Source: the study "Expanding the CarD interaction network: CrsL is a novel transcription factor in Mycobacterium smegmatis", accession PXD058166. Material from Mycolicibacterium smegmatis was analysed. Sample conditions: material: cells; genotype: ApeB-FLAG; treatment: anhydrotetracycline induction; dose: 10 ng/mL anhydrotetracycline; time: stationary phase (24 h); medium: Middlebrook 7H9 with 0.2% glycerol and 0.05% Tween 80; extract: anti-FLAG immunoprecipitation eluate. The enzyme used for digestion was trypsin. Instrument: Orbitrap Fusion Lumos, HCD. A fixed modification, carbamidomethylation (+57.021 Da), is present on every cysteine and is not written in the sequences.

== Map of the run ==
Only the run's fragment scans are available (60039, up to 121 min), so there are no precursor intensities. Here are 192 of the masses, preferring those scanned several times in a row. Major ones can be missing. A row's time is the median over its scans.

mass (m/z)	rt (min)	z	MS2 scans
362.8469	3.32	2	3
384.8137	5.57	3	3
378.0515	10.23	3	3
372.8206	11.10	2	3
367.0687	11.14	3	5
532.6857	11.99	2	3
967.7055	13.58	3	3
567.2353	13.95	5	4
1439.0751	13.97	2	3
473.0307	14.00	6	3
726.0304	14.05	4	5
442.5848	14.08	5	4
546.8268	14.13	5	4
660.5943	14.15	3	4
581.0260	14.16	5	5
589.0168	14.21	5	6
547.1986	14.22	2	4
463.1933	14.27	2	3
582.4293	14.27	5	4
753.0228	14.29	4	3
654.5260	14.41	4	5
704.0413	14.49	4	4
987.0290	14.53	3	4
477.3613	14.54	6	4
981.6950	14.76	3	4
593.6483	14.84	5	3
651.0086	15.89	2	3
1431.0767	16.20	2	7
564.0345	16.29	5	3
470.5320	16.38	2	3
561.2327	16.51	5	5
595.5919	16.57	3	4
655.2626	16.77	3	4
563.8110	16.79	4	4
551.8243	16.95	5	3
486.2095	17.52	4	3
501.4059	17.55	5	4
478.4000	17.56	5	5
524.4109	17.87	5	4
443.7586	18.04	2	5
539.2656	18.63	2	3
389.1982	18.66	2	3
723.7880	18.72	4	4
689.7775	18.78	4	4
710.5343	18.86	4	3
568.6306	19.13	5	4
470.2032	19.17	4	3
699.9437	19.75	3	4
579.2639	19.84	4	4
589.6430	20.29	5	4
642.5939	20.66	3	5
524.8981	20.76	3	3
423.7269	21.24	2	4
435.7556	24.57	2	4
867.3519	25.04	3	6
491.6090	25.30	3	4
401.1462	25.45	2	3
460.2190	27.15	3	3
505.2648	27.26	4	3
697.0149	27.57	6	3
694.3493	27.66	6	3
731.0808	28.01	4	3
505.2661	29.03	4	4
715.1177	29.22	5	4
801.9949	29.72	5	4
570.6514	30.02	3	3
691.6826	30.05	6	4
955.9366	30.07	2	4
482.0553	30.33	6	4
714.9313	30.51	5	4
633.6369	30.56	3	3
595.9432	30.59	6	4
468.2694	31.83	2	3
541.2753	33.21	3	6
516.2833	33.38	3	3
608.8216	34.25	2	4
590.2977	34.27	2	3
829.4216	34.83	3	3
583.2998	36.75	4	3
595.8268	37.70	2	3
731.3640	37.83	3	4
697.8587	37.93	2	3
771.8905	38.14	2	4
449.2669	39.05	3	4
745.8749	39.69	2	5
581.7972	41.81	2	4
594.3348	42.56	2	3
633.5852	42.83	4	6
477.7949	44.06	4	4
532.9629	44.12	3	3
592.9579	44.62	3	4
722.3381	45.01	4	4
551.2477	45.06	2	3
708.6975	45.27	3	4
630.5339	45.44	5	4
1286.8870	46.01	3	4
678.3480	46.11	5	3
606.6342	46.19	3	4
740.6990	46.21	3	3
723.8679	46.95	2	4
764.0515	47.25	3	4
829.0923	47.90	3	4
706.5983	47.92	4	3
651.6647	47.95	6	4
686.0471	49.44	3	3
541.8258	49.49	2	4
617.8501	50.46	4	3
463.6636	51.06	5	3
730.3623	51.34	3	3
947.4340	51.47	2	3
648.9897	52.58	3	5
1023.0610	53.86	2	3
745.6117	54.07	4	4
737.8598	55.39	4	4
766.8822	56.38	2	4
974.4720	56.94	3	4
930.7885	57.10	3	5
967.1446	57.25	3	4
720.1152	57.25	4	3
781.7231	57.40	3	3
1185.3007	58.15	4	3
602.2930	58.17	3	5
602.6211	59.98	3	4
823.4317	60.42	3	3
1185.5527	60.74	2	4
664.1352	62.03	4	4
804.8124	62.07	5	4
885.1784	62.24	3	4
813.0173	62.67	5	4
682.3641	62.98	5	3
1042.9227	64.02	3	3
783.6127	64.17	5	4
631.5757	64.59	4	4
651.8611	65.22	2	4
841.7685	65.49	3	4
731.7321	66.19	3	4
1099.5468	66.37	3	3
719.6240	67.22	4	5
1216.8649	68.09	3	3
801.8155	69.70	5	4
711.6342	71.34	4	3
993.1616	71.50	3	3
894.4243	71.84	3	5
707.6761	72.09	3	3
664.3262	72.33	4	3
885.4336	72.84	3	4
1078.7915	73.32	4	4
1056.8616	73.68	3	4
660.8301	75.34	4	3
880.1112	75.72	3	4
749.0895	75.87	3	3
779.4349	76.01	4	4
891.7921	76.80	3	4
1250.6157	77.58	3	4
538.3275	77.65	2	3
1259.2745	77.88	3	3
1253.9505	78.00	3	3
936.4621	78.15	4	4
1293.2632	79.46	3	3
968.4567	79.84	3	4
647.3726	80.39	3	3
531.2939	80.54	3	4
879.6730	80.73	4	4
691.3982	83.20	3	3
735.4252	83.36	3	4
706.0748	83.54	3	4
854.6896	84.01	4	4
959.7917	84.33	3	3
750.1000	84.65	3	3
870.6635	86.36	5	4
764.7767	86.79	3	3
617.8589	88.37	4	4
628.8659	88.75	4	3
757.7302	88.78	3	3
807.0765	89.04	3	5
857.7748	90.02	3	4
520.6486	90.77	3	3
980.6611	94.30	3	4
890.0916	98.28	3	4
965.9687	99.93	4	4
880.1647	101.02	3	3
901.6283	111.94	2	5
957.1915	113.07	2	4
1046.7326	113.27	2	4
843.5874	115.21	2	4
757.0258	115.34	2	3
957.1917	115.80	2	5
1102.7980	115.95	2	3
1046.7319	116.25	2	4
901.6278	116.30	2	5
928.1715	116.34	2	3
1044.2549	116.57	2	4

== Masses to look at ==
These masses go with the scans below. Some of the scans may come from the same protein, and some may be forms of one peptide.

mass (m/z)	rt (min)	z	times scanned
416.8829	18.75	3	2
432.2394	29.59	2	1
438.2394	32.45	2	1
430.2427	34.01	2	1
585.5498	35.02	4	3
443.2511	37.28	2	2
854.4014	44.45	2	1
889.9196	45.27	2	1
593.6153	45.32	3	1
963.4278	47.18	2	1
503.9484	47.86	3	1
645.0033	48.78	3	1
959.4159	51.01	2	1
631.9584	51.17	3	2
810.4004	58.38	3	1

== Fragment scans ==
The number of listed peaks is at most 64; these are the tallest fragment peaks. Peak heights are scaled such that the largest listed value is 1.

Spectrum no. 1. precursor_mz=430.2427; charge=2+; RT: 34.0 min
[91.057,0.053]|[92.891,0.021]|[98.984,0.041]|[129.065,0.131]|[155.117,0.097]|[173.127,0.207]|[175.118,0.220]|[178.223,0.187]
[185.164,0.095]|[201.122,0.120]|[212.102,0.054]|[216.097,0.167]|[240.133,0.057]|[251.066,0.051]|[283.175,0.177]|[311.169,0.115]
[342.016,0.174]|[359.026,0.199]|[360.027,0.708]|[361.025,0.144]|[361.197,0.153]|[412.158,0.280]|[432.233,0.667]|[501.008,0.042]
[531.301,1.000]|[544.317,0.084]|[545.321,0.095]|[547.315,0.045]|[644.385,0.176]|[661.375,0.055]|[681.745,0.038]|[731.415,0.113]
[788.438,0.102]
Possible sequences:
1. AGSLVAWR	0.99
Peak assignments:
[91.057,0.053] <unassigned>|[92.891,0.021] <unassigned>|[98.984,0.041] <unassigned>|[129.065,0.131] <b2+>|[155.117,0.097] <unassigned>|[173.127,0.207] <internal-SL-CO>|[175.118,0.220] <y1+>|[178.223,0.187] <unassigned>
[185.164,0.095] <unassigned>|[201.122,0.120] <internal-SL>|[212.102,0.054] <unassigned>|[216.097,0.167] <b3+>|[240.133,0.057] <unassigned>|[251.066,0.051] <unassigned>|[283.175,0.177] <unassigned>|[311.169,0.115] <b4-H2O+>
[342.016,0.174] <unassigned>|[359.026,0.199] <unassigned>|[360.027,0.708] <unassigned>|[361.025,0.144] <unassigned>|[361.197,0.153] <y2+>|[412.158,0.280] <unassigned>|[432.233,0.667] <y3+>|[501.008,0.042] <unassigned>
[531.301,1.000] <y4+>|[544.317,0.084] <unassigned>|[545.321,0.095] <unassigned>|[547.315,0.045] <unassigned>|[644.385,0.176] <y5+>|[661.375,0.055] <unassigned>|[681.745,0.038] <unassigned>|[731.415,0.113] <y6+>
[788.438,0.102] <y7+>

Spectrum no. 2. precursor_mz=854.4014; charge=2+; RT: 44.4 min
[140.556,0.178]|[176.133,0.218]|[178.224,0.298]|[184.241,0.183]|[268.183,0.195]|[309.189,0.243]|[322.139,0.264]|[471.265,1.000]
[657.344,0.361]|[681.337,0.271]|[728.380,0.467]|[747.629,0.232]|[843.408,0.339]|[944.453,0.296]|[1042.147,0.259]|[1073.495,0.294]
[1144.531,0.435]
Possible sequences:
1. GYTELAETDAWPAAGR	0.99
Peak assignments:
[140.556,0.178] <unassigned>|[176.133,0.218] <unassigned>|[178.224,0.298] <unassigned>|[184.241,0.183] <unassigned>|[268.183,0.195] <unassigned>|[309.189,0.243] <unassigned>|[322.139,0.264] <b3+>|[471.265,1.000] <y5+>
[657.344,0.361] <y6+>|[681.337,0.271] <unassigned>|[728.380,0.467] <y7+>|[747.629,0.232] <unassigned>|[843.408,0.339] <y8+>|[944.453,0.296] <y9+>|[1042.147,0.259] <unassigned>|[1073.495,0.294] <y10+>
[1144.531,0.435] <y11+>

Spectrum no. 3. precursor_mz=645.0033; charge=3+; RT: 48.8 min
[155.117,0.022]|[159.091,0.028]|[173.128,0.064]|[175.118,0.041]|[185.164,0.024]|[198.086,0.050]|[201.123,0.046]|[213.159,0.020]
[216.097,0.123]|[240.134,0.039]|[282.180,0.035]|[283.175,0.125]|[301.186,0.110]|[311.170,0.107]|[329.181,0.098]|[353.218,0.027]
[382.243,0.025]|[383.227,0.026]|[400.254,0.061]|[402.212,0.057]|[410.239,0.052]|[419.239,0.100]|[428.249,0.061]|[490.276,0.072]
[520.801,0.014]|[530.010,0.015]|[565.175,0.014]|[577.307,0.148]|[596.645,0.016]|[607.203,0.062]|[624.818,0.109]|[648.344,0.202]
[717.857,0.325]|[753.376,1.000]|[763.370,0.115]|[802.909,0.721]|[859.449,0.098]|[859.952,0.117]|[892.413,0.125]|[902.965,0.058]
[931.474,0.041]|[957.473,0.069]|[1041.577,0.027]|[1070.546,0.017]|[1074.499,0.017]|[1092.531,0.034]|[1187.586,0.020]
Possible sequences:
1. AGSLVAWRTVEDASAPFR	0.99
Peak assignments:
[155.117,0.022] <unassigned>|[159.091,0.028] <W immonium>|[173.128,0.064] <internal-SL-CO>|[175.118,0.041] <y1+>|[185.164,0.024] <internal-LV-CO>|[198.086,0.050] <b3-H2O+>|[201.123,0.046] <internal-SL>|[213.159,0.020] <internal-LV>
[216.097,0.123] <b3+>|[240.134,0.039] <unassigned>|[282.180,0.035] <unassigned>|[283.175,0.125] <unassigned>|[301.186,0.110] <a4+>|[311.170,0.107] <b4-H2O+>|[329.181,0.098] <b4+>|[353.218,0.027] <unassigned>
[382.243,0.025] <unassigned>|[383.227,0.026] <unassigned>|[400.254,0.061] <a5+>|[402.212,0.057] <y3-NH3+>|[410.239,0.052] <b5-H2O+>|[419.239,0.100] <y3+>|[428.249,0.061] <b5+>|[490.276,0.072] <y4+>
[520.801,0.014] <unassigned>|[530.010,0.015] <unassigned>|[565.175,0.014] <unassigned>|[577.307,0.148] <y5+>|[596.645,0.016] <unassigned>|[607.203,0.062] <unassigned>|[624.818,0.109] <y11++>|[648.344,0.202] <y6+>
[717.857,0.325] <y12++>|[753.376,1.000] <y13++>|[763.370,0.115] <y7+>|[802.909,0.721] <y14++>|[859.449,0.098] <y15++>|[859.952,0.117] <y15++ isotope>|[892.413,0.125] <y8+>|[902.965,0.058] <y16++>
[931.474,0.041] <y17++>|[957.473,0.069] <unassigned>|[1041.577,0.027] <b10+>|[1070.546,0.017] <unassigned>|[1074.499,0.017] <unassigned>|[1092.531,0.034] <y10+>|[1187.586,0.020] <unassigned>

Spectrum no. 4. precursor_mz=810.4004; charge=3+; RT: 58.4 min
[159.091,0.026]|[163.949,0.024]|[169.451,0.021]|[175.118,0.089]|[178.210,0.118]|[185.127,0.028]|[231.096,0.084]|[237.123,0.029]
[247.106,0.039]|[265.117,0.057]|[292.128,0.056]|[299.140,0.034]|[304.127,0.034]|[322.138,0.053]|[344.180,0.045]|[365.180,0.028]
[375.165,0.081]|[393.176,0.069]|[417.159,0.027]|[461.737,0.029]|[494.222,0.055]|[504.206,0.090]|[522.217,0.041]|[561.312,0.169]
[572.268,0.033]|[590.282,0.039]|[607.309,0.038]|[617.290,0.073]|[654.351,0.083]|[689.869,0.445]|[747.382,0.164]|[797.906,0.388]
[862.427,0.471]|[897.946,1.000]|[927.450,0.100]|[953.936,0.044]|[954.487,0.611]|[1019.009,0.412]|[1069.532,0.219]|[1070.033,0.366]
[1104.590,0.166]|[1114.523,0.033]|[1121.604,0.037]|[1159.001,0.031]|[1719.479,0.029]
Possible sequences:
1. AGYTELAETDAWPAAGRFFTVR	0.99
Peak assignments:
[159.091,0.026] <W immonium>|[163.949,0.024] <unassigned>|[169.451,0.021] <unassigned>|[175.118,0.089] <y1+>|[178.210,0.118] <unassigned>|[185.127,0.028] <internal-LA>|[231.096,0.084] <internal-TE>|[237.123,0.029] <internal-YT-CO>
[247.106,0.039] <internal-YT-H2O>|[265.117,0.057] <internal-YT>|[292.128,0.056] <b3+>|[299.140,0.034] <unassigned>|[304.127,0.034] <internal-GYT-H2O>|[322.138,0.053] <internal-GYT>|[344.180,0.045] <internal-TEL>|[365.180,0.028] <a4+>
[375.165,0.081] <b4-H2O+>|[393.176,0.069] <b4+>|[417.159,0.027] <internal-AETD>|[461.737,0.029] <unassigned>|[494.222,0.055] <a5+>|[504.206,0.090] <b5-H2O+>|[522.217,0.041] <b5+>|[561.312,0.169] <y10++>
[572.268,0.033] <unassigned>|[590.282,0.039] <unassigned>|[607.309,0.038] <unassigned>|[617.290,0.073] <b6-H2O+>|[654.351,0.083] <y11++>|[689.869,0.445] <y12++>|[747.382,0.164] <y13++>|[797.906,0.388] <y14++>
[862.427,0.471] <y15++>|[897.946,1.000] <y16++>|[927.450,0.100] <unassigned>|[953.936,0.044] <unassigned>|[954.487,0.611] <y17++>|[1019.009,0.412] <y18++>|[1069.532,0.219] <y19++>|[1070.033,0.366] <y19++ isotope>
[1104.590,0.166] <y10-NH3+>|[1114.523,0.033] <unassigned>|[1121.604,0.037] <unassigned>|[1159.001,0.031] <unassigned>|[1719.479,0.029] <unassigned>

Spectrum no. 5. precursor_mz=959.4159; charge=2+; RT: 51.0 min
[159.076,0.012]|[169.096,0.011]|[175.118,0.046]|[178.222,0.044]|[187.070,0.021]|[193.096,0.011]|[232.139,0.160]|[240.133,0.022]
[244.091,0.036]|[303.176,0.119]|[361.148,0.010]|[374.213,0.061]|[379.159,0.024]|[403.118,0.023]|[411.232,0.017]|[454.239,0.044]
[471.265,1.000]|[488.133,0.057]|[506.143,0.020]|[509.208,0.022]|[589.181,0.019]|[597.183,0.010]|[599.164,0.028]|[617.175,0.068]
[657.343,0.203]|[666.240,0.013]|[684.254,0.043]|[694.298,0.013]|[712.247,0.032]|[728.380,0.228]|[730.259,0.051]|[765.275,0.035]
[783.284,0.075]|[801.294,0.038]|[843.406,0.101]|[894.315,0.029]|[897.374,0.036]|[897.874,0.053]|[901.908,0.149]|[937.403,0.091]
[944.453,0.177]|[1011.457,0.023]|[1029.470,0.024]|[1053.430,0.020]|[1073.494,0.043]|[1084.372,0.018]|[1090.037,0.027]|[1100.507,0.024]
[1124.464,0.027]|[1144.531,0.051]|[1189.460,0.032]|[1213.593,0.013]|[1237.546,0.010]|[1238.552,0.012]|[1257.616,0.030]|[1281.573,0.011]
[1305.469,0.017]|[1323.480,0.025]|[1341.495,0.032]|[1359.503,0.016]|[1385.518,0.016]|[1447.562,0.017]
Compared with scan 2, this peptide measures about 210.03 Da heavier. Recurring here: that scan's y5+, y6+, y7+, y8+, y9+, y10+ and y11+.
Possible sequences:
1. DAGYTELAETDAWPAAGR + an aluminium ion in place of three protons (+23.958 Da) (site open)	0.90
Peak assignments:
[159.076,0.012] <a2+>|[169.096,0.011] <internal-PA>|[175.118,0.046] <y1+>|[178.222,0.044] <unassigned>|[187.070,0.021] <b2+>|[193.096,0.011] <unassigned>|[232.139,0.160] <y2+>|[240.133,0.022] <internal-PAA>
[244.091,0.036] <b3+>|[303.176,0.119] <y3+>|[361.148,0.010] <unassigned>|[374.213,0.061] <y4+>|[379.159,0.024] <unassigned>|[403.118,0.023] <unassigned>|[411.232,0.017] <unassigned>|[454.239,0.044] <y5-NH3+>
[471.265,1.000] <y5+>|[488.133,0.057] <unassigned>|[506.143,0.020] <unassigned>|[509.208,0.022] <unassigned>|[589.181,0.019] <unassigned>|[597.183,0.010] <unassigned>|[599.164,0.028] <unassigned>|[617.175,0.068] <unassigned>
[657.343,0.203] <y6+>|[666.240,0.013] <unassigned>|[684.254,0.043] <unassigned>|[694.298,0.013] <unassigned>|[712.247,0.032] <unassigned>|[728.380,0.228] <y7+>|[730.259,0.051] <unassigned>|[765.275,0.035] <unassigned>
[783.284,0.075] <unassigned>|[801.294,0.038] <unassigned>|[843.406,0.101] <y8+>|[894.315,0.029] <unassigned>|[897.374,0.036] <unassigned>|[897.874,0.053] <unassigned>|[901.908,0.149] <unassigned>|[937.403,0.091] <unassigned>
[944.453,0.177] <y9+>|[1011.457,0.023] <unassigned>|[1029.470,0.024] <unassigned>|[1053.430,0.020] <unassigned>|[1073.494,0.043] <y10+>|[1084.372,0.018] <unassigned>|[1090.037,0.027] <unassigned>|[1100.507,0.024] <unassigned>
[1124.464,0.027] <unassigned>|[1144.531,0.051] <y11+>|[1189.460,0.032] <unassigned>|[1213.593,0.013] <unassigned>|[1237.546,0.010] <unassigned>|[1238.552,0.012] <unassigned>|[1257.616,0.030] <y12+>|[1281.573,0.011] <unassigned>
[1305.469,0.017] <unassigned>|[1323.480,0.025] <unassigned>|[1341.495,0.032] <unassigned>|[1359.503,0.016] <unassigned>|[1385.518,0.016] <unassigned>|[1447.562,0.017] <b13+>

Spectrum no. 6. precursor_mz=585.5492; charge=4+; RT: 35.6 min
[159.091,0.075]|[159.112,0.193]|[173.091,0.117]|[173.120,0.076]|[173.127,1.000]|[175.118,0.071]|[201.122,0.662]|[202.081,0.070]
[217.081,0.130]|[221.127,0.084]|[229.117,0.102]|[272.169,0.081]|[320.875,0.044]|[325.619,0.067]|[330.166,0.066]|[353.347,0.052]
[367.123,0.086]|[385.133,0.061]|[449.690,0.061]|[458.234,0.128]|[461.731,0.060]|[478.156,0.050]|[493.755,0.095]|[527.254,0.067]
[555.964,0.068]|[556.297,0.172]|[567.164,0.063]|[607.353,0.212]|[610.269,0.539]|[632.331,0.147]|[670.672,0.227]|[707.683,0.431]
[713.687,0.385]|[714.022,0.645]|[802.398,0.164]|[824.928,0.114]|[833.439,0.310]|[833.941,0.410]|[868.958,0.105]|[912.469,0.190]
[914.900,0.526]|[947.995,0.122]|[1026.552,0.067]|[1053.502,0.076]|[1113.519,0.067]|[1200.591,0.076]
Possible sequences:
1. TVEDASAPFRIVGGHTDSPNLR	0.90
Peak assignments:
[159.091,0.075] <unassigned>|[159.112,0.193] <unassigned>|[173.091,0.117] <unassigned>|[173.120,0.076] <unassigned>|[173.127,1.000] <a2+>|[175.118,0.071] <y1+>|[201.122,0.662] <b2+>|[202.081,0.070] <unassigned>
[217.081,0.130] <internal-TD>|[221.127,0.084] <unassigned>|[229.117,0.102] <internal-VE>|[272.169,0.081] <unassigned>|[320.875,0.044] <unassigned>|[325.619,0.067] <unassigned>|[330.166,0.066] <b3+>|[353.347,0.052] <unassigned>
[367.123,0.086] <unassigned>|[385.133,0.061] <unassigned>|[449.690,0.061] <unassigned>|[458.234,0.128] <unassigned>|[461.731,0.060] <unassigned>|[478.156,0.050] <unassigned>|[493.755,0.095] <unassigned>|[527.254,0.067] <y10++>
[555.964,0.068] <y15+++>|[556.297,0.172] <unassigned>|[567.164,0.063] <unassigned>|[607.353,0.212] <unassigned>|[610.269,0.539] <unassigned>|[632.331,0.147] <y18+++>|[670.672,0.227] <y19+++>|[707.683,0.431] <unassigned>
[713.687,0.385] <y20+++>|[714.022,0.645] <y20+++ isotope>|[802.398,0.164] <y7+>|[824.928,0.114] <y15-NH3++>|[833.439,0.310] <y15++>|[833.941,0.410] <y15++ isotope>|[868.958,0.105] <y16++>|[912.469,0.190] <y17++>
[914.900,0.526] <unassigned>|[947.995,0.122] <y18++>|[1026.552,0.067] <unassigned>|[1053.502,0.076] <y10+>|[1113.519,0.067] <unassigned>|[1200.591,0.076] <unassigned>

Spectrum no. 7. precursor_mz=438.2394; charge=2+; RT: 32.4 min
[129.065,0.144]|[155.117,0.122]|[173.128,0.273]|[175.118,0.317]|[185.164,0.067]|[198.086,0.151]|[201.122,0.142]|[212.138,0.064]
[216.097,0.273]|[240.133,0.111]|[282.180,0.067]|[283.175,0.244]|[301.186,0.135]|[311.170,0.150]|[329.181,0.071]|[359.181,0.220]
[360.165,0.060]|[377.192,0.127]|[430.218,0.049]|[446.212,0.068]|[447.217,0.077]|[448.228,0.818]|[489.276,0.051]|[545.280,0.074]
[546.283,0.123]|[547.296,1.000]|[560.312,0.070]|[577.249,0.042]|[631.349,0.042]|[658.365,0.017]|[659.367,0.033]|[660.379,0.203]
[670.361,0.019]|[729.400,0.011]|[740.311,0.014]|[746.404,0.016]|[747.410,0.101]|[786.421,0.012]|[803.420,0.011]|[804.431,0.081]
Relative to scan 1, this peptide measures about 15.99 Da heavier. The peaks in common include that scan's b2+, b3+ and y1+. Shifted by that mass: scan 1's y2+ to 377.192, y3+ to 448.228, y4+ to 547.296, y5+ to 660.379, y6+ to 747.410.
Possible sequences:
1. AGSLVAW[+15.9949]R	0.90
Peak assignments:
[129.065,0.144] <b2+>|[155.117,0.122] <unassigned>|[173.128,0.273] <internal-SL-CO>|[175.118,0.317] <y1+>|[185.164,0.067] <unassigned>|[198.086,0.151] <b3-H2O+>|[201.122,0.142] <internal-SL>|[212.138,0.064] <unassigned>
[216.097,0.273] <b3+>|[240.133,0.111] <unassigned>|[282.180,0.067] <unassigned>|[283.175,0.244] <unassigned>|[301.186,0.135] <a4+>|[311.170,0.150] <b4-H2O+>|[329.181,0.071] <b4+>|[359.181,0.220] <y2-H2O+>
[360.165,0.060] <y2-NH3+>|[377.192,0.127] <y2+>|[430.218,0.049] <y3-H2O+>|[446.212,0.068] <unassigned>|[447.217,0.077] <unassigned>|[448.228,0.818] <y3+>|[489.276,0.051] <unassigned>|[545.280,0.074] <unassigned>
[546.283,0.123] <unassigned>|[547.296,1.000] <y4+>|[560.312,0.070] <unassigned>|[577.249,0.042] <unassigned>|[631.349,0.042] <unassigned>|[658.365,0.017] <unassigned>|[659.367,0.033] <unassigned>|[660.379,0.203] <y5+>
[670.361,0.019] <unassigned>|[729.400,0.011] <y6-H2O+>|[740.311,0.014] <unassigned>|[746.404,0.016] <unassigned>|[747.410,0.101] <y6+>|[786.421,0.012] <y7-H2O+>|[803.420,0.011] <unassigned>|[804.431,0.081] <y7+>

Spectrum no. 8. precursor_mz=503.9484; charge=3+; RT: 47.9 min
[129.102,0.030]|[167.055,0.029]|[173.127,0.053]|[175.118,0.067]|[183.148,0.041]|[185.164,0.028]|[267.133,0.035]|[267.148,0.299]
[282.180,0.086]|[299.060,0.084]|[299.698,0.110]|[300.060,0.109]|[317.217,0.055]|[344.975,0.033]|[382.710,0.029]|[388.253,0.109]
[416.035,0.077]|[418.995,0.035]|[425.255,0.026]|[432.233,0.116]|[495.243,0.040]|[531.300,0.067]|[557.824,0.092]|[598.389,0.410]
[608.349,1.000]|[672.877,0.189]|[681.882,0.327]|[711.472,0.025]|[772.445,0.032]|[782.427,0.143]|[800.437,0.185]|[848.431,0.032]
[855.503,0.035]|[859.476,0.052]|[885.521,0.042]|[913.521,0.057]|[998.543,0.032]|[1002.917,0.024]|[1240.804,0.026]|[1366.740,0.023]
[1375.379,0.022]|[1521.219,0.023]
Compared with scan 1, this peptide measures about 650.35 Da heavier. The peaks in common include that scan's y1+, y3+ and y4+.
Possible sequences:
1. FFTVRAGSLVAWR	0.99
Peak assignments:
[129.102,0.030] <unassigned>|[167.055,0.029] <unassigned>|[173.127,0.053] <unassigned>|[175.118,0.067] <y1+>|[183.148,0.041] <unassigned>|[185.164,0.028] <unassigned>|[267.133,0.035] <unassigned>|[267.148,0.299] <a2+>
[282.180,0.086] <unassigned>|[299.060,0.084] <unassigned>|[299.698,0.110] <unassigned>|[300.060,0.109] <unassigned>|[317.217,0.055] <unassigned>|[344.975,0.033] <unassigned>|[382.710,0.029] <unassigned>|[388.253,0.109] <unassigned>
[416.035,0.077] <unassigned>|[418.995,0.035] <unassigned>|[425.255,0.026] <unassigned>|[432.233,0.116] <y3+>|[495.243,0.040] <unassigned>|[531.300,0.067] <y4+>|[557.824,0.092] <y10++>|[598.389,0.410] <unassigned>
[608.349,1.000] <y11++>|[672.877,0.189] <y12-H2O++>|[681.882,0.327] <y12++>|[711.472,0.025] <unassigned>|[772.445,0.032] <unassigned>|[782.427,0.143] <unassigned>|[800.437,0.185] <unassigned>|[848.431,0.032] <b8-H2O+>
[855.503,0.035] <unassigned>|[859.476,0.052] <y8+>|[885.521,0.042] <unassigned>|[913.521,0.057] <unassigned>|[998.543,0.032] <y9-NH3+>|[1002.917,0.024] <unassigned>|[1240.804,0.026] <unassigned>|[1366.740,0.023] <unassigned>
[1375.379,0.022] <unassigned>|[1521.219,0.023] <unassigned>

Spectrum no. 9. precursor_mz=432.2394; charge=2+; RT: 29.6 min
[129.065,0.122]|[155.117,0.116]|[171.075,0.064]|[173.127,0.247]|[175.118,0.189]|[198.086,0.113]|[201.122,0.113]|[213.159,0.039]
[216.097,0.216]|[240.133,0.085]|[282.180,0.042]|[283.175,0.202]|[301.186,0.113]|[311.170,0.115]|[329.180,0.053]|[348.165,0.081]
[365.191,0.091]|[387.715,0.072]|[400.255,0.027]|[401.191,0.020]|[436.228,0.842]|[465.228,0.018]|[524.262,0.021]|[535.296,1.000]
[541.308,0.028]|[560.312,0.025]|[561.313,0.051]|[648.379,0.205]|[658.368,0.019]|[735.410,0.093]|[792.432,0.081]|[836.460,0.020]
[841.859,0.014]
Against scan 1, this peptide measures about 3.99 Da heavier. Recurring here: scan 1's b2+, b3+ and y1+. Moved by the same mass: that scan's y2+ to 365.191, y3+ to 436.228, y4+ to 535.296, y5+ to 648.379, y6+ to 735.410.
Possible sequences:
1. AGSLVAW[+3.9949]R	0.90
Peak assignments:
[129.065,0.122] <b2+>|[155.117,0.116] <unassigned>|[171.075,0.064] <unassigned>|[173.127,0.247] <internal-SL-CO>|[175.118,0.189] <y1+>|[198.086,0.113] <b3-H2O+>|[201.122,0.113] <internal-SL>|[213.159,0.039] <internal-LV>
[216.097,0.216] <b3+>|[240.133,0.085] <unassigned>|[282.180,0.042] <unassigned>|[283.175,0.202] <unassigned>|[301.186,0.113] <a4+>|[311.170,0.115] <b4-H2O+>|[329.180,0.053] <b4+>|[348.165,0.081] <y2-NH3+>
[365.191,0.091] <y2+>|[387.715,0.072] <y7-H2O++>|[400.255,0.027] <unassigned>|[401.191,0.020] <unassigned>|[436.228,0.842] <y3+>|[465.228,0.018] <unassigned>|[524.262,0.021] <unassigned>|[535.296,1.000] <y4+>
[541.308,0.028] <unassigned>|[560.312,0.025] <unassigned>|[561.313,0.051] <unassigned>|[648.379,0.205] <y5+>|[658.368,0.019] <unassigned>|[735.410,0.093] <y6+>|[792.432,0.081] <y7+>|[836.460,0.020] <unassigned>
[841.859,0.014] <unassigned>

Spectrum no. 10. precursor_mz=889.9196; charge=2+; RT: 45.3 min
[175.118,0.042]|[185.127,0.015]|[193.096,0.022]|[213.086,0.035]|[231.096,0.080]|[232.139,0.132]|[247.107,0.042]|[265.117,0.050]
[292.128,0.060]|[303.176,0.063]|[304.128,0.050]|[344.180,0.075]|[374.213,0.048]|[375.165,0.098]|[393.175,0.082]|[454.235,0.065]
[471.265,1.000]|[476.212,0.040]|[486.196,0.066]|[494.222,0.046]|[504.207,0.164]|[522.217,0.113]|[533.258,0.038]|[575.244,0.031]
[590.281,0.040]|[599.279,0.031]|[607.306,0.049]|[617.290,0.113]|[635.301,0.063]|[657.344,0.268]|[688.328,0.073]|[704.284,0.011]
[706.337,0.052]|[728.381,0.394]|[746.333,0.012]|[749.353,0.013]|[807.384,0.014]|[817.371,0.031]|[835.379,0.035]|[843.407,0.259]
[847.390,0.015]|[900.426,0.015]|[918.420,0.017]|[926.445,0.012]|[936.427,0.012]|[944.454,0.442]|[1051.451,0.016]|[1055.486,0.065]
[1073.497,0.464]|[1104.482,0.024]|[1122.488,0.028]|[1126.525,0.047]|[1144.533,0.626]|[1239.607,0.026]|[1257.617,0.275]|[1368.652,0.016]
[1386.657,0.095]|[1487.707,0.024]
Compared with scan 2, the neutral mass is about 71.04 Da heavier. Shared peaks include that scan's y5+, y6+, y7+, y8+, y9+, y10+ and y11+. Moved by the same mass: scan 2's b3+ to 393.175 (b4+ here).
Possible sequences:
1. AGYTELAETDAWPAAGR	0.99
Peak assignments:
[175.118,0.042] <y1+>|[185.127,0.015] <internal-LA>|[193.096,0.022] <unassigned>|[213.086,0.035] <internal-TE-H2O>|[231.096,0.080] <internal-TE>|[232.139,0.132] <y2+>|[247.107,0.042] <internal-YT-H2O>|[265.117,0.050] <internal-YT>
[292.128,0.060] <b3+>|[303.176,0.063] <y3+>|[304.128,0.050] <unassigned>|[344.180,0.075] <internal-TEL>|[374.213,0.048] <y4+>|[375.165,0.098] <b4-H2O+>|[393.175,0.082] <b4+>|[454.235,0.065] <y5-NH3+>
[471.265,1.000] <y5+>|[476.212,0.040] <unassigned>|[486.196,0.066] <unassigned>|[494.222,0.046] <a5+>|[504.207,0.164] <b5-H2O+>|[522.217,0.113] <b5+>|[533.258,0.038] <unassigned>|[575.244,0.031] <unassigned>
[590.281,0.040] <unassigned>|[599.279,0.031] <unassigned>|[607.306,0.049] <a6+>|[617.290,0.113] <b6-H2O+>|[635.301,0.063] <b6+>|[657.344,0.268] <y6+>|[688.328,0.073] <b7-H2O+>|[704.284,0.011] <unassigned>
[706.337,0.052] <b7+>|[728.381,0.394] <y7+>|[746.333,0.012] <unassigned>|[749.353,0.013] <unassigned>|[807.384,0.014] <a8+>|[817.371,0.031] <b8-H2O+>|[835.379,0.035] <b8+>|[843.407,0.259] <y8+>
[847.390,0.015] <unassigned>|[900.426,0.015] <unassigned>|[918.420,0.017] <b9-H2O+>|[926.445,0.012] <y9-H2O+>|[936.427,0.012] <b9+>|[944.454,0.442] <y9+>|[1051.451,0.016] <b10+>|[1055.486,0.065] <y10-H2O+>
[1073.497,0.464] <y10+>|[1104.482,0.024] <b11-H2O+>|[1122.488,0.028] <b11+>|[1126.525,0.047] <y11-H2O+>|[1144.533,0.626] <y11+>|[1239.607,0.026] <y12-H2O+>|[1257.617,0.275] <y12+>|[1368.652,0.016] <y13-H2O+>
[1386.657,0.095] <y13+>|[1487.707,0.024] <y14+>

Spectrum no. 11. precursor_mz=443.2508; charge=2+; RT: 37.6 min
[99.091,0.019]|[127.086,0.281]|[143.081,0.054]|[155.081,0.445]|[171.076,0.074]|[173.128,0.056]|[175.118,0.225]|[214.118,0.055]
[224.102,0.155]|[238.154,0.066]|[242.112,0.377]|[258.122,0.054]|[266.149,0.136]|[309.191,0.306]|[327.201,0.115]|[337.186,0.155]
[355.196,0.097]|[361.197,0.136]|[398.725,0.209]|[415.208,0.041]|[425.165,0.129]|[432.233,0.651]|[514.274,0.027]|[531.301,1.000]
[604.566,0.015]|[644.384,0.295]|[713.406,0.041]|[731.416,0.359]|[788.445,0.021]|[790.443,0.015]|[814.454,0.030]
Compared with scan 1, the neutral mass is about 26.02 Da heavier. The peaks in common include scan 1's y1+, y2+, y3+, y4+, y5+, y6+ and y7+. Moved by the same mass: that scan's b2+ to 155.081, b3+ to 242.112.
Possible sequences:
1. [+26.0157]-AGSLVAWR	0.85
Peak assignments:
[99.091,0.019] <unassigned>|[127.086,0.281] <a2+>|[143.081,0.054] <unassigned>|[155.081,0.445] <b2+>|[171.076,0.074] <unassigned>|[173.128,0.056] <unassigned>|[175.118,0.225] <y1+>|[214.118,0.055] <a3+>
[224.102,0.155] <b3-H2O+>|[238.154,0.066] <unassigned>|[242.112,0.377] <b3+>|[258.122,0.054] <internal-AW>|[266.149,0.136] <unassigned>|[309.191,0.306] <unassigned>|[327.201,0.115] <a4+>|[337.186,0.155] <b4-H2O+>
[355.196,0.097] <b4+>|[361.197,0.136] <y2+>|[398.725,0.209] <unassigned>|[415.208,0.041] <y3-NH3+>|[425.165,0.129] <unassigned>|[432.233,0.651] <y3+>|[514.274,0.027] <y4-NH3+>|[531.301,1.000] <y4+>
[604.566,0.015] <unassigned>|[644.384,0.295] <y5+>|[713.406,0.041] <y6-H2O+>|[731.416,0.359] <y6+>|[788.445,0.021] <y7+>|[790.443,0.015] <unassigned>|[814.454,0.030] <unassigned>

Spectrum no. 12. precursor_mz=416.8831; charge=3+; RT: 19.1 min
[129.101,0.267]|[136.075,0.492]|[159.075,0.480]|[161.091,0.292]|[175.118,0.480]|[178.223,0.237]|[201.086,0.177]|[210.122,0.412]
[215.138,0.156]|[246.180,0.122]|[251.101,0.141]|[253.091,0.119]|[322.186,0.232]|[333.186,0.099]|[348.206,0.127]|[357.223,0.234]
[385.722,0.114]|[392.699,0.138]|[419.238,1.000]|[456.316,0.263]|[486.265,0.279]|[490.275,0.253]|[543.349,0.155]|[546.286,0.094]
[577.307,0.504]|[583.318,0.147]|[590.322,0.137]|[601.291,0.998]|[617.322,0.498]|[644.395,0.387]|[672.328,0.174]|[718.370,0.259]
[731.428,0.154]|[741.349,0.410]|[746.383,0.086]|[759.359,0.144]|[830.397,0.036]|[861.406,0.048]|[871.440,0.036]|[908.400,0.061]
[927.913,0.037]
Relative to scan 3, this peptide measures about 684.36 Da lighter. Shared peaks include that scan's y1+, y3+, y4+ and y5+. Shifted by that mass: that scan's b10+ to 357.223 (b3+ here).
Possible sequences:
1. RTVEDASAPFR	0.99
Peak assignments:
[129.101,0.267] <unassigned>|[136.075,0.492] <unassigned>|[159.075,0.480] <internal-AS>|[161.091,0.292] <unassigned>|[175.118,0.480] <y1+>|[178.223,0.237] <unassigned>|[201.086,0.177] <unassigned>|[210.122,0.412] <y3++>
[215.138,0.156] <unassigned>|[246.180,0.122] <unassigned>|[251.101,0.141] <unassigned>|[253.091,0.119] <unassigned>|[322.186,0.232] <y2+>|[333.186,0.099] <unassigned>|[348.206,0.127] <unassigned>|[357.223,0.234] <b3+>
[385.722,0.114] <unassigned>|[392.699,0.138] <unassigned>|[419.238,1.000] <y3+>|[456.316,0.263] <unassigned>|[486.265,0.279] <b4+>|[490.275,0.253] <y4+>|[543.349,0.155] <unassigned>|[546.286,0.094] <unassigned>
[577.307,0.504] <y5+>|[583.318,0.147] <unassigned>|[590.322,0.137] <unassigned>|[601.291,0.998] <b5+>|[617.322,0.498] <unassigned>|[644.395,0.387] <unassigned>|[672.328,0.174] <b6+>|[718.370,0.259] <unassigned>
[731.428,0.154] <unassigned>|[741.349,0.410] <b7-H2O+>|[746.383,0.086] <unassigned>|[759.359,0.144] <b7+>|[830.397,0.036] <b8+>|[861.406,0.048] <unassigned>|[871.440,0.036] <unassigned>|[908.400,0.061] <unassigned>
[927.913,0.037] <unassigned>

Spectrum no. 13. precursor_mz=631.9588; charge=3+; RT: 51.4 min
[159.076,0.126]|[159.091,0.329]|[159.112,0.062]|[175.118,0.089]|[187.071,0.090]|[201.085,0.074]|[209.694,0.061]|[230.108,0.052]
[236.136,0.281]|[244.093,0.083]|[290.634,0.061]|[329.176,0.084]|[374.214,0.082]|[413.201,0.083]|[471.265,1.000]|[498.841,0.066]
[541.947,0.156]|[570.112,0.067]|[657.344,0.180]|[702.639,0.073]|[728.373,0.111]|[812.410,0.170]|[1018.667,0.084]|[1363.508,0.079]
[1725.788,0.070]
Against scan 5, this peptide measures about 23.96 Da lighter. The peaks in common include scan 5's b2+, b3+, y1+, y4+, y5+ and y6+.
Possible sequences:
1. DAGYTELAETDAWPAAGR	0.90
Peak assignments:
[159.076,0.126] <a2+>|[159.091,0.329] <W immonium>|[159.112,0.062] <unassigned>|[175.118,0.089] <y1+>|[187.071,0.090] <b2+>|[201.085,0.074] <internal-AE>|[209.694,0.061] <unassigned>|[230.108,0.052] <unassigned>
[236.136,0.281] <y5++>|[244.093,0.083] <b3+>|[290.634,0.061] <unassigned>|[329.176,0.084] <y6++>|[374.214,0.082] <y4+>|[413.201,0.083] <y8-H2O++>|[471.265,1.000] <y5+>|[498.841,0.066] <unassigned>
[541.947,0.156] <unassigned>|[570.112,0.067] <unassigned>|[657.344,0.180] <y6+>|[702.639,0.073] <unassigned>|[728.373,0.111] <unassigned>|[812.410,0.170] <unassigned>|[1018.667,0.084] <unassigned>|[1363.508,0.079] <unassigned>
[1725.788,0.070] <unassigned>

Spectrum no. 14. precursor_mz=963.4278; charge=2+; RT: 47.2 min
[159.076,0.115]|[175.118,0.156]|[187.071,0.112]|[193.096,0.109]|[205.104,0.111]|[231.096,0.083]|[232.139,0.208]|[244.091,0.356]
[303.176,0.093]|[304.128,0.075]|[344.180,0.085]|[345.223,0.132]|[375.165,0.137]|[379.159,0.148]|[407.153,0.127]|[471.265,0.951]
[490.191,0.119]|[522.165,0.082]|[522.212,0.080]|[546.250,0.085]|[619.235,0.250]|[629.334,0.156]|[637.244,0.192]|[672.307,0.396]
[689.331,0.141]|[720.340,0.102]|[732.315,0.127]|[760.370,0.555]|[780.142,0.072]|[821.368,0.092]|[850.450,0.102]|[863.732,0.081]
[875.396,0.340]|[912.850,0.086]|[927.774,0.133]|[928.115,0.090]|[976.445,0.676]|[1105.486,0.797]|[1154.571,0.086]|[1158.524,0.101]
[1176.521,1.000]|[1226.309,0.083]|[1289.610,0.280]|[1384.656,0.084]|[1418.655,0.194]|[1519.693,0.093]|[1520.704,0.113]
Compared with scan 13, the neutral mass is about 31.99 Da heavier. The peaks in common include scan 13's b2+, b3+, y1+ and y5+. Shifted by that mass: scan 13's y6+ to 689.331.
Possible sequences:
1. DAGYTELAETDAW[+31.9898]PAAGR	0.90
Peak assignments:
[159.076,0.115] <a2+>|[175.118,0.156] <y1+>|[187.071,0.112] <b2+>|[193.096,0.109] <unassigned>|[205.104,0.111] <unassigned>|[231.096,0.083] <internal-TE>|[232.139,0.208] <y2+>|[244.091,0.356] <b3+>
[303.176,0.093] <y3+>|[304.128,0.075] <unassigned>|[344.180,0.085] <internal-TEL>|[345.223,0.132] <unassigned>|[375.165,0.137] <unassigned>|[379.159,0.148] <a4+>|[407.153,0.127] <b4+>|[471.265,0.951] <y5+>
[490.191,0.119] <b5-H2O+>|[522.165,0.082] <unassigned>|[522.212,0.080] <unassigned>|[546.250,0.085] <unassigned>|[619.235,0.250] <b6-H2O+>|[629.334,0.156] <unassigned>|[637.244,0.192] <b6+>|[672.307,0.396] <y6-NH3+>
[689.331,0.141] <y6+>|[720.340,0.102] <unassigned>|[732.315,0.127] <b7-H2O+>|[760.370,0.555] <y7+>|[780.142,0.072] <unassigned>|[821.368,0.092] <b8+>|[850.450,0.102] <unassigned>|[863.732,0.081] <unassigned>
[875.396,0.340] <y8+>|[912.850,0.086] <unassigned>|[927.774,0.133] <unassigned>|[928.115,0.090] <unassigned>|[976.445,0.676] <y9+>|[1105.486,0.797] <y10+>|[1154.571,0.086] <unassigned>|[1158.524,0.101] <unassigned>
[1176.521,1.000] <y11+>|[1226.309,0.083] <unassigned>|[1289.610,0.280] <y12+>|[1384.656,0.084] <unassigned>|[1418.655,0.194] <y13+>|[1519.693,0.093] <y14+>|[1520.704,0.113] <y14+ isotope>

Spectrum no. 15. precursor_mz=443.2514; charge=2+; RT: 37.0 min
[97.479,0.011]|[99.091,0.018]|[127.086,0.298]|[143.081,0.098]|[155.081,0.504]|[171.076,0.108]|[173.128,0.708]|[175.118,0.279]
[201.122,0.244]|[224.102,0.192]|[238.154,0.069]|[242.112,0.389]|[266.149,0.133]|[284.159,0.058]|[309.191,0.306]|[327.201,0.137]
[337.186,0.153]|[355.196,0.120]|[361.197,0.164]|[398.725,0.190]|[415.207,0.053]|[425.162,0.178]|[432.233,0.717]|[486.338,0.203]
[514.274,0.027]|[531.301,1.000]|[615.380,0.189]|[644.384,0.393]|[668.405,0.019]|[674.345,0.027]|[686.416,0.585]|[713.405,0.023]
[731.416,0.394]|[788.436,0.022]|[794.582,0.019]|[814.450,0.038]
The same precursor as scan 11. Recurring here: that scan's b4+, y1+, y2+, y3+, y4+, y5+, y6+ and y7+.
Possible sequences:
1. [+26.0157]-AGSLVAWR	0.85
Peak assignments:
[97.479,0.011] <unassigned>|[99.091,0.018] <unassigned>|[127.086,0.298] <a2+>|[143.081,0.098] <unassigned>|[155.081,0.504] <b2+>|[171.076,0.108] <unassigned>|[173.128,0.708] <internal-SL-CO>|[175.118,0.279] <y1+>
[201.122,0.244] <internal-SL>|[224.102,0.192] <b3-H2O+>|[238.154,0.069] <unassigned>|[242.112,0.389] <b3+>|[266.149,0.133] <unassigned>|[284.159,0.058] <unassigned>|[309.191,0.306] <unassigned>|[327.201,0.137] <a4+>
[337.186,0.153] <b4-H2O+>|[355.196,0.120] <b4+>|[361.197,0.164] <y2+>|[398.725,0.190] <unassigned>|[415.207,0.053] <y3-NH3+>|[425.162,0.178] <unassigned>|[432.233,0.717] <y3+>|[486.338,0.203] <unassigned>
[514.274,0.027] <y4-NH3+>|[531.301,1.000] <y4+>|[615.380,0.189] <unassigned>|[644.384,0.393] <y5+>|[668.405,0.019] <unassigned>|[674.345,0.027] <unassigned>|[686.416,0.585] <unassigned>|[713.405,0.023] <y6-H2O+>
[731.416,0.394] <y6+>|[788.436,0.022] <y7+>|[794.582,0.019] <unassigned>|[814.450,0.038] <unassigned>

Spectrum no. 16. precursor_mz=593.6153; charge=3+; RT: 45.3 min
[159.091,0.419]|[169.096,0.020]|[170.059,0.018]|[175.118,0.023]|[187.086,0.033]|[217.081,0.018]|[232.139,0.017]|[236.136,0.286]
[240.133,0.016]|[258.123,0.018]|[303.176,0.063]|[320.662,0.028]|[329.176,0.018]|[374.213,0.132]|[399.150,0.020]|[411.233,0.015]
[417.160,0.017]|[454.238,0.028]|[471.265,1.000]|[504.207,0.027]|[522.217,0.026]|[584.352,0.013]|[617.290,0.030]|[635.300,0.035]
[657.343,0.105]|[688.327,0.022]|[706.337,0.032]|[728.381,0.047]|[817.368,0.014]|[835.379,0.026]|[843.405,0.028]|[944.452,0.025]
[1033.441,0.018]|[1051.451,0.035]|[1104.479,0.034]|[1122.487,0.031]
Same neutral mass as scan 10, at another charge and at about the same time. Shared peaks include that scan's y2+, y3+, y4+, y5+, y6+, y7+, y8+ and y9+.
Possible sequences:
1. AGYTELAETDAWPAAGR	0.99
Peak assignments:
[159.091,0.419] <W immonium>|[169.096,0.020] <internal-PA>|[170.059,0.018] <unassigned>|[175.118,0.023] <y1+>|[187.086,0.033] <unassigned>|[217.081,0.018] <internal-TD>|[232.139,0.017] <y2+>|[236.136,0.286] <y5++>
[240.133,0.016] <internal-PAA>|[258.123,0.018] <internal-AW>|[303.176,0.063] <y3+>|[320.662,0.028] <y6-NH3++>|[329.176,0.018] <y6++>|[374.213,0.132] <y4+>|[399.150,0.020] <unassigned>|[411.233,0.015] <unassigned>
[417.160,0.017] <internal-AETD>|[454.238,0.028] <y5-NH3+>|[471.265,1.000] <y5+>|[504.207,0.027] <b5-H2O+>|[522.217,0.026] <b5+>|[584.352,0.013] <unassigned>|[617.290,0.030] <b6-H2O+>|[635.300,0.035] <b6+>
[657.343,0.105] <y6+>|[688.327,0.022] <b7-H2O+>|[706.337,0.032] <b7+>|[728.381,0.047] <y7+>|[817.368,0.014] <b8-H2O+>|[835.379,0.026] <b8+>|[843.405,0.028] <y8+>|[944.452,0.025] <y9+>
[1033.441,0.018] <b10-H2O+>|[1051.451,0.035] <b10+>|[1104.479,0.034] <b11-H2O+>|[1122.487,0.031] <b11+>

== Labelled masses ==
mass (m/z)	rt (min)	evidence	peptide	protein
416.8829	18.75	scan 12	RTVEDASAPFR	apeB
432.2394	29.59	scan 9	AGSLVAW[+3.9949]R	apeB
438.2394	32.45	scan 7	AGSLVAW[+15.9949]R	apeB
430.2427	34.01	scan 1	AGSLVAWR	apeB
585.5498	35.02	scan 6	TVEDASAPFRIVGGHTDSPNLR	apeB
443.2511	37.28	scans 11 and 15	[+26.0157]-AGSLVAWR	apeB
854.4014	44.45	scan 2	GYTELAETDAWPAAGR	apeB
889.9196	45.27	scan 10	AGYTELAETDAWPAAGR	apeB
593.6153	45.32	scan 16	AGYTELAETDAWPAAGR	apeB
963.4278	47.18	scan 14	DAGYTELAETDAW[+31.9898]PAAGR	apeB
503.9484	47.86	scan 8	FFTVRAGSLVAWR	apeB
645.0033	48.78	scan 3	AGSLVAWRTVEDASAPFR	apeB
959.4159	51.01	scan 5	DAGYTELAETDAWPAAGR, carrying an aluminium ion in place of three protons (+23.958 Da) at an undetermined site	apeB
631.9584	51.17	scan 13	DAGYTELAETDAWPAAGR	apeB
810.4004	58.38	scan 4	AGYTELAETDAWPAAGRFFTVR	apeB

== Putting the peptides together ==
- Scans 1, 2, 3, 4, 5, 6, 7, 8, 9, 10, 11, 12, 13, 14, 15 and 16: 9 peptides of Probable M18 family aminopeptidase 2 (apeB, I7FLC6). These scans cover residues 31-83 of its 421 residues.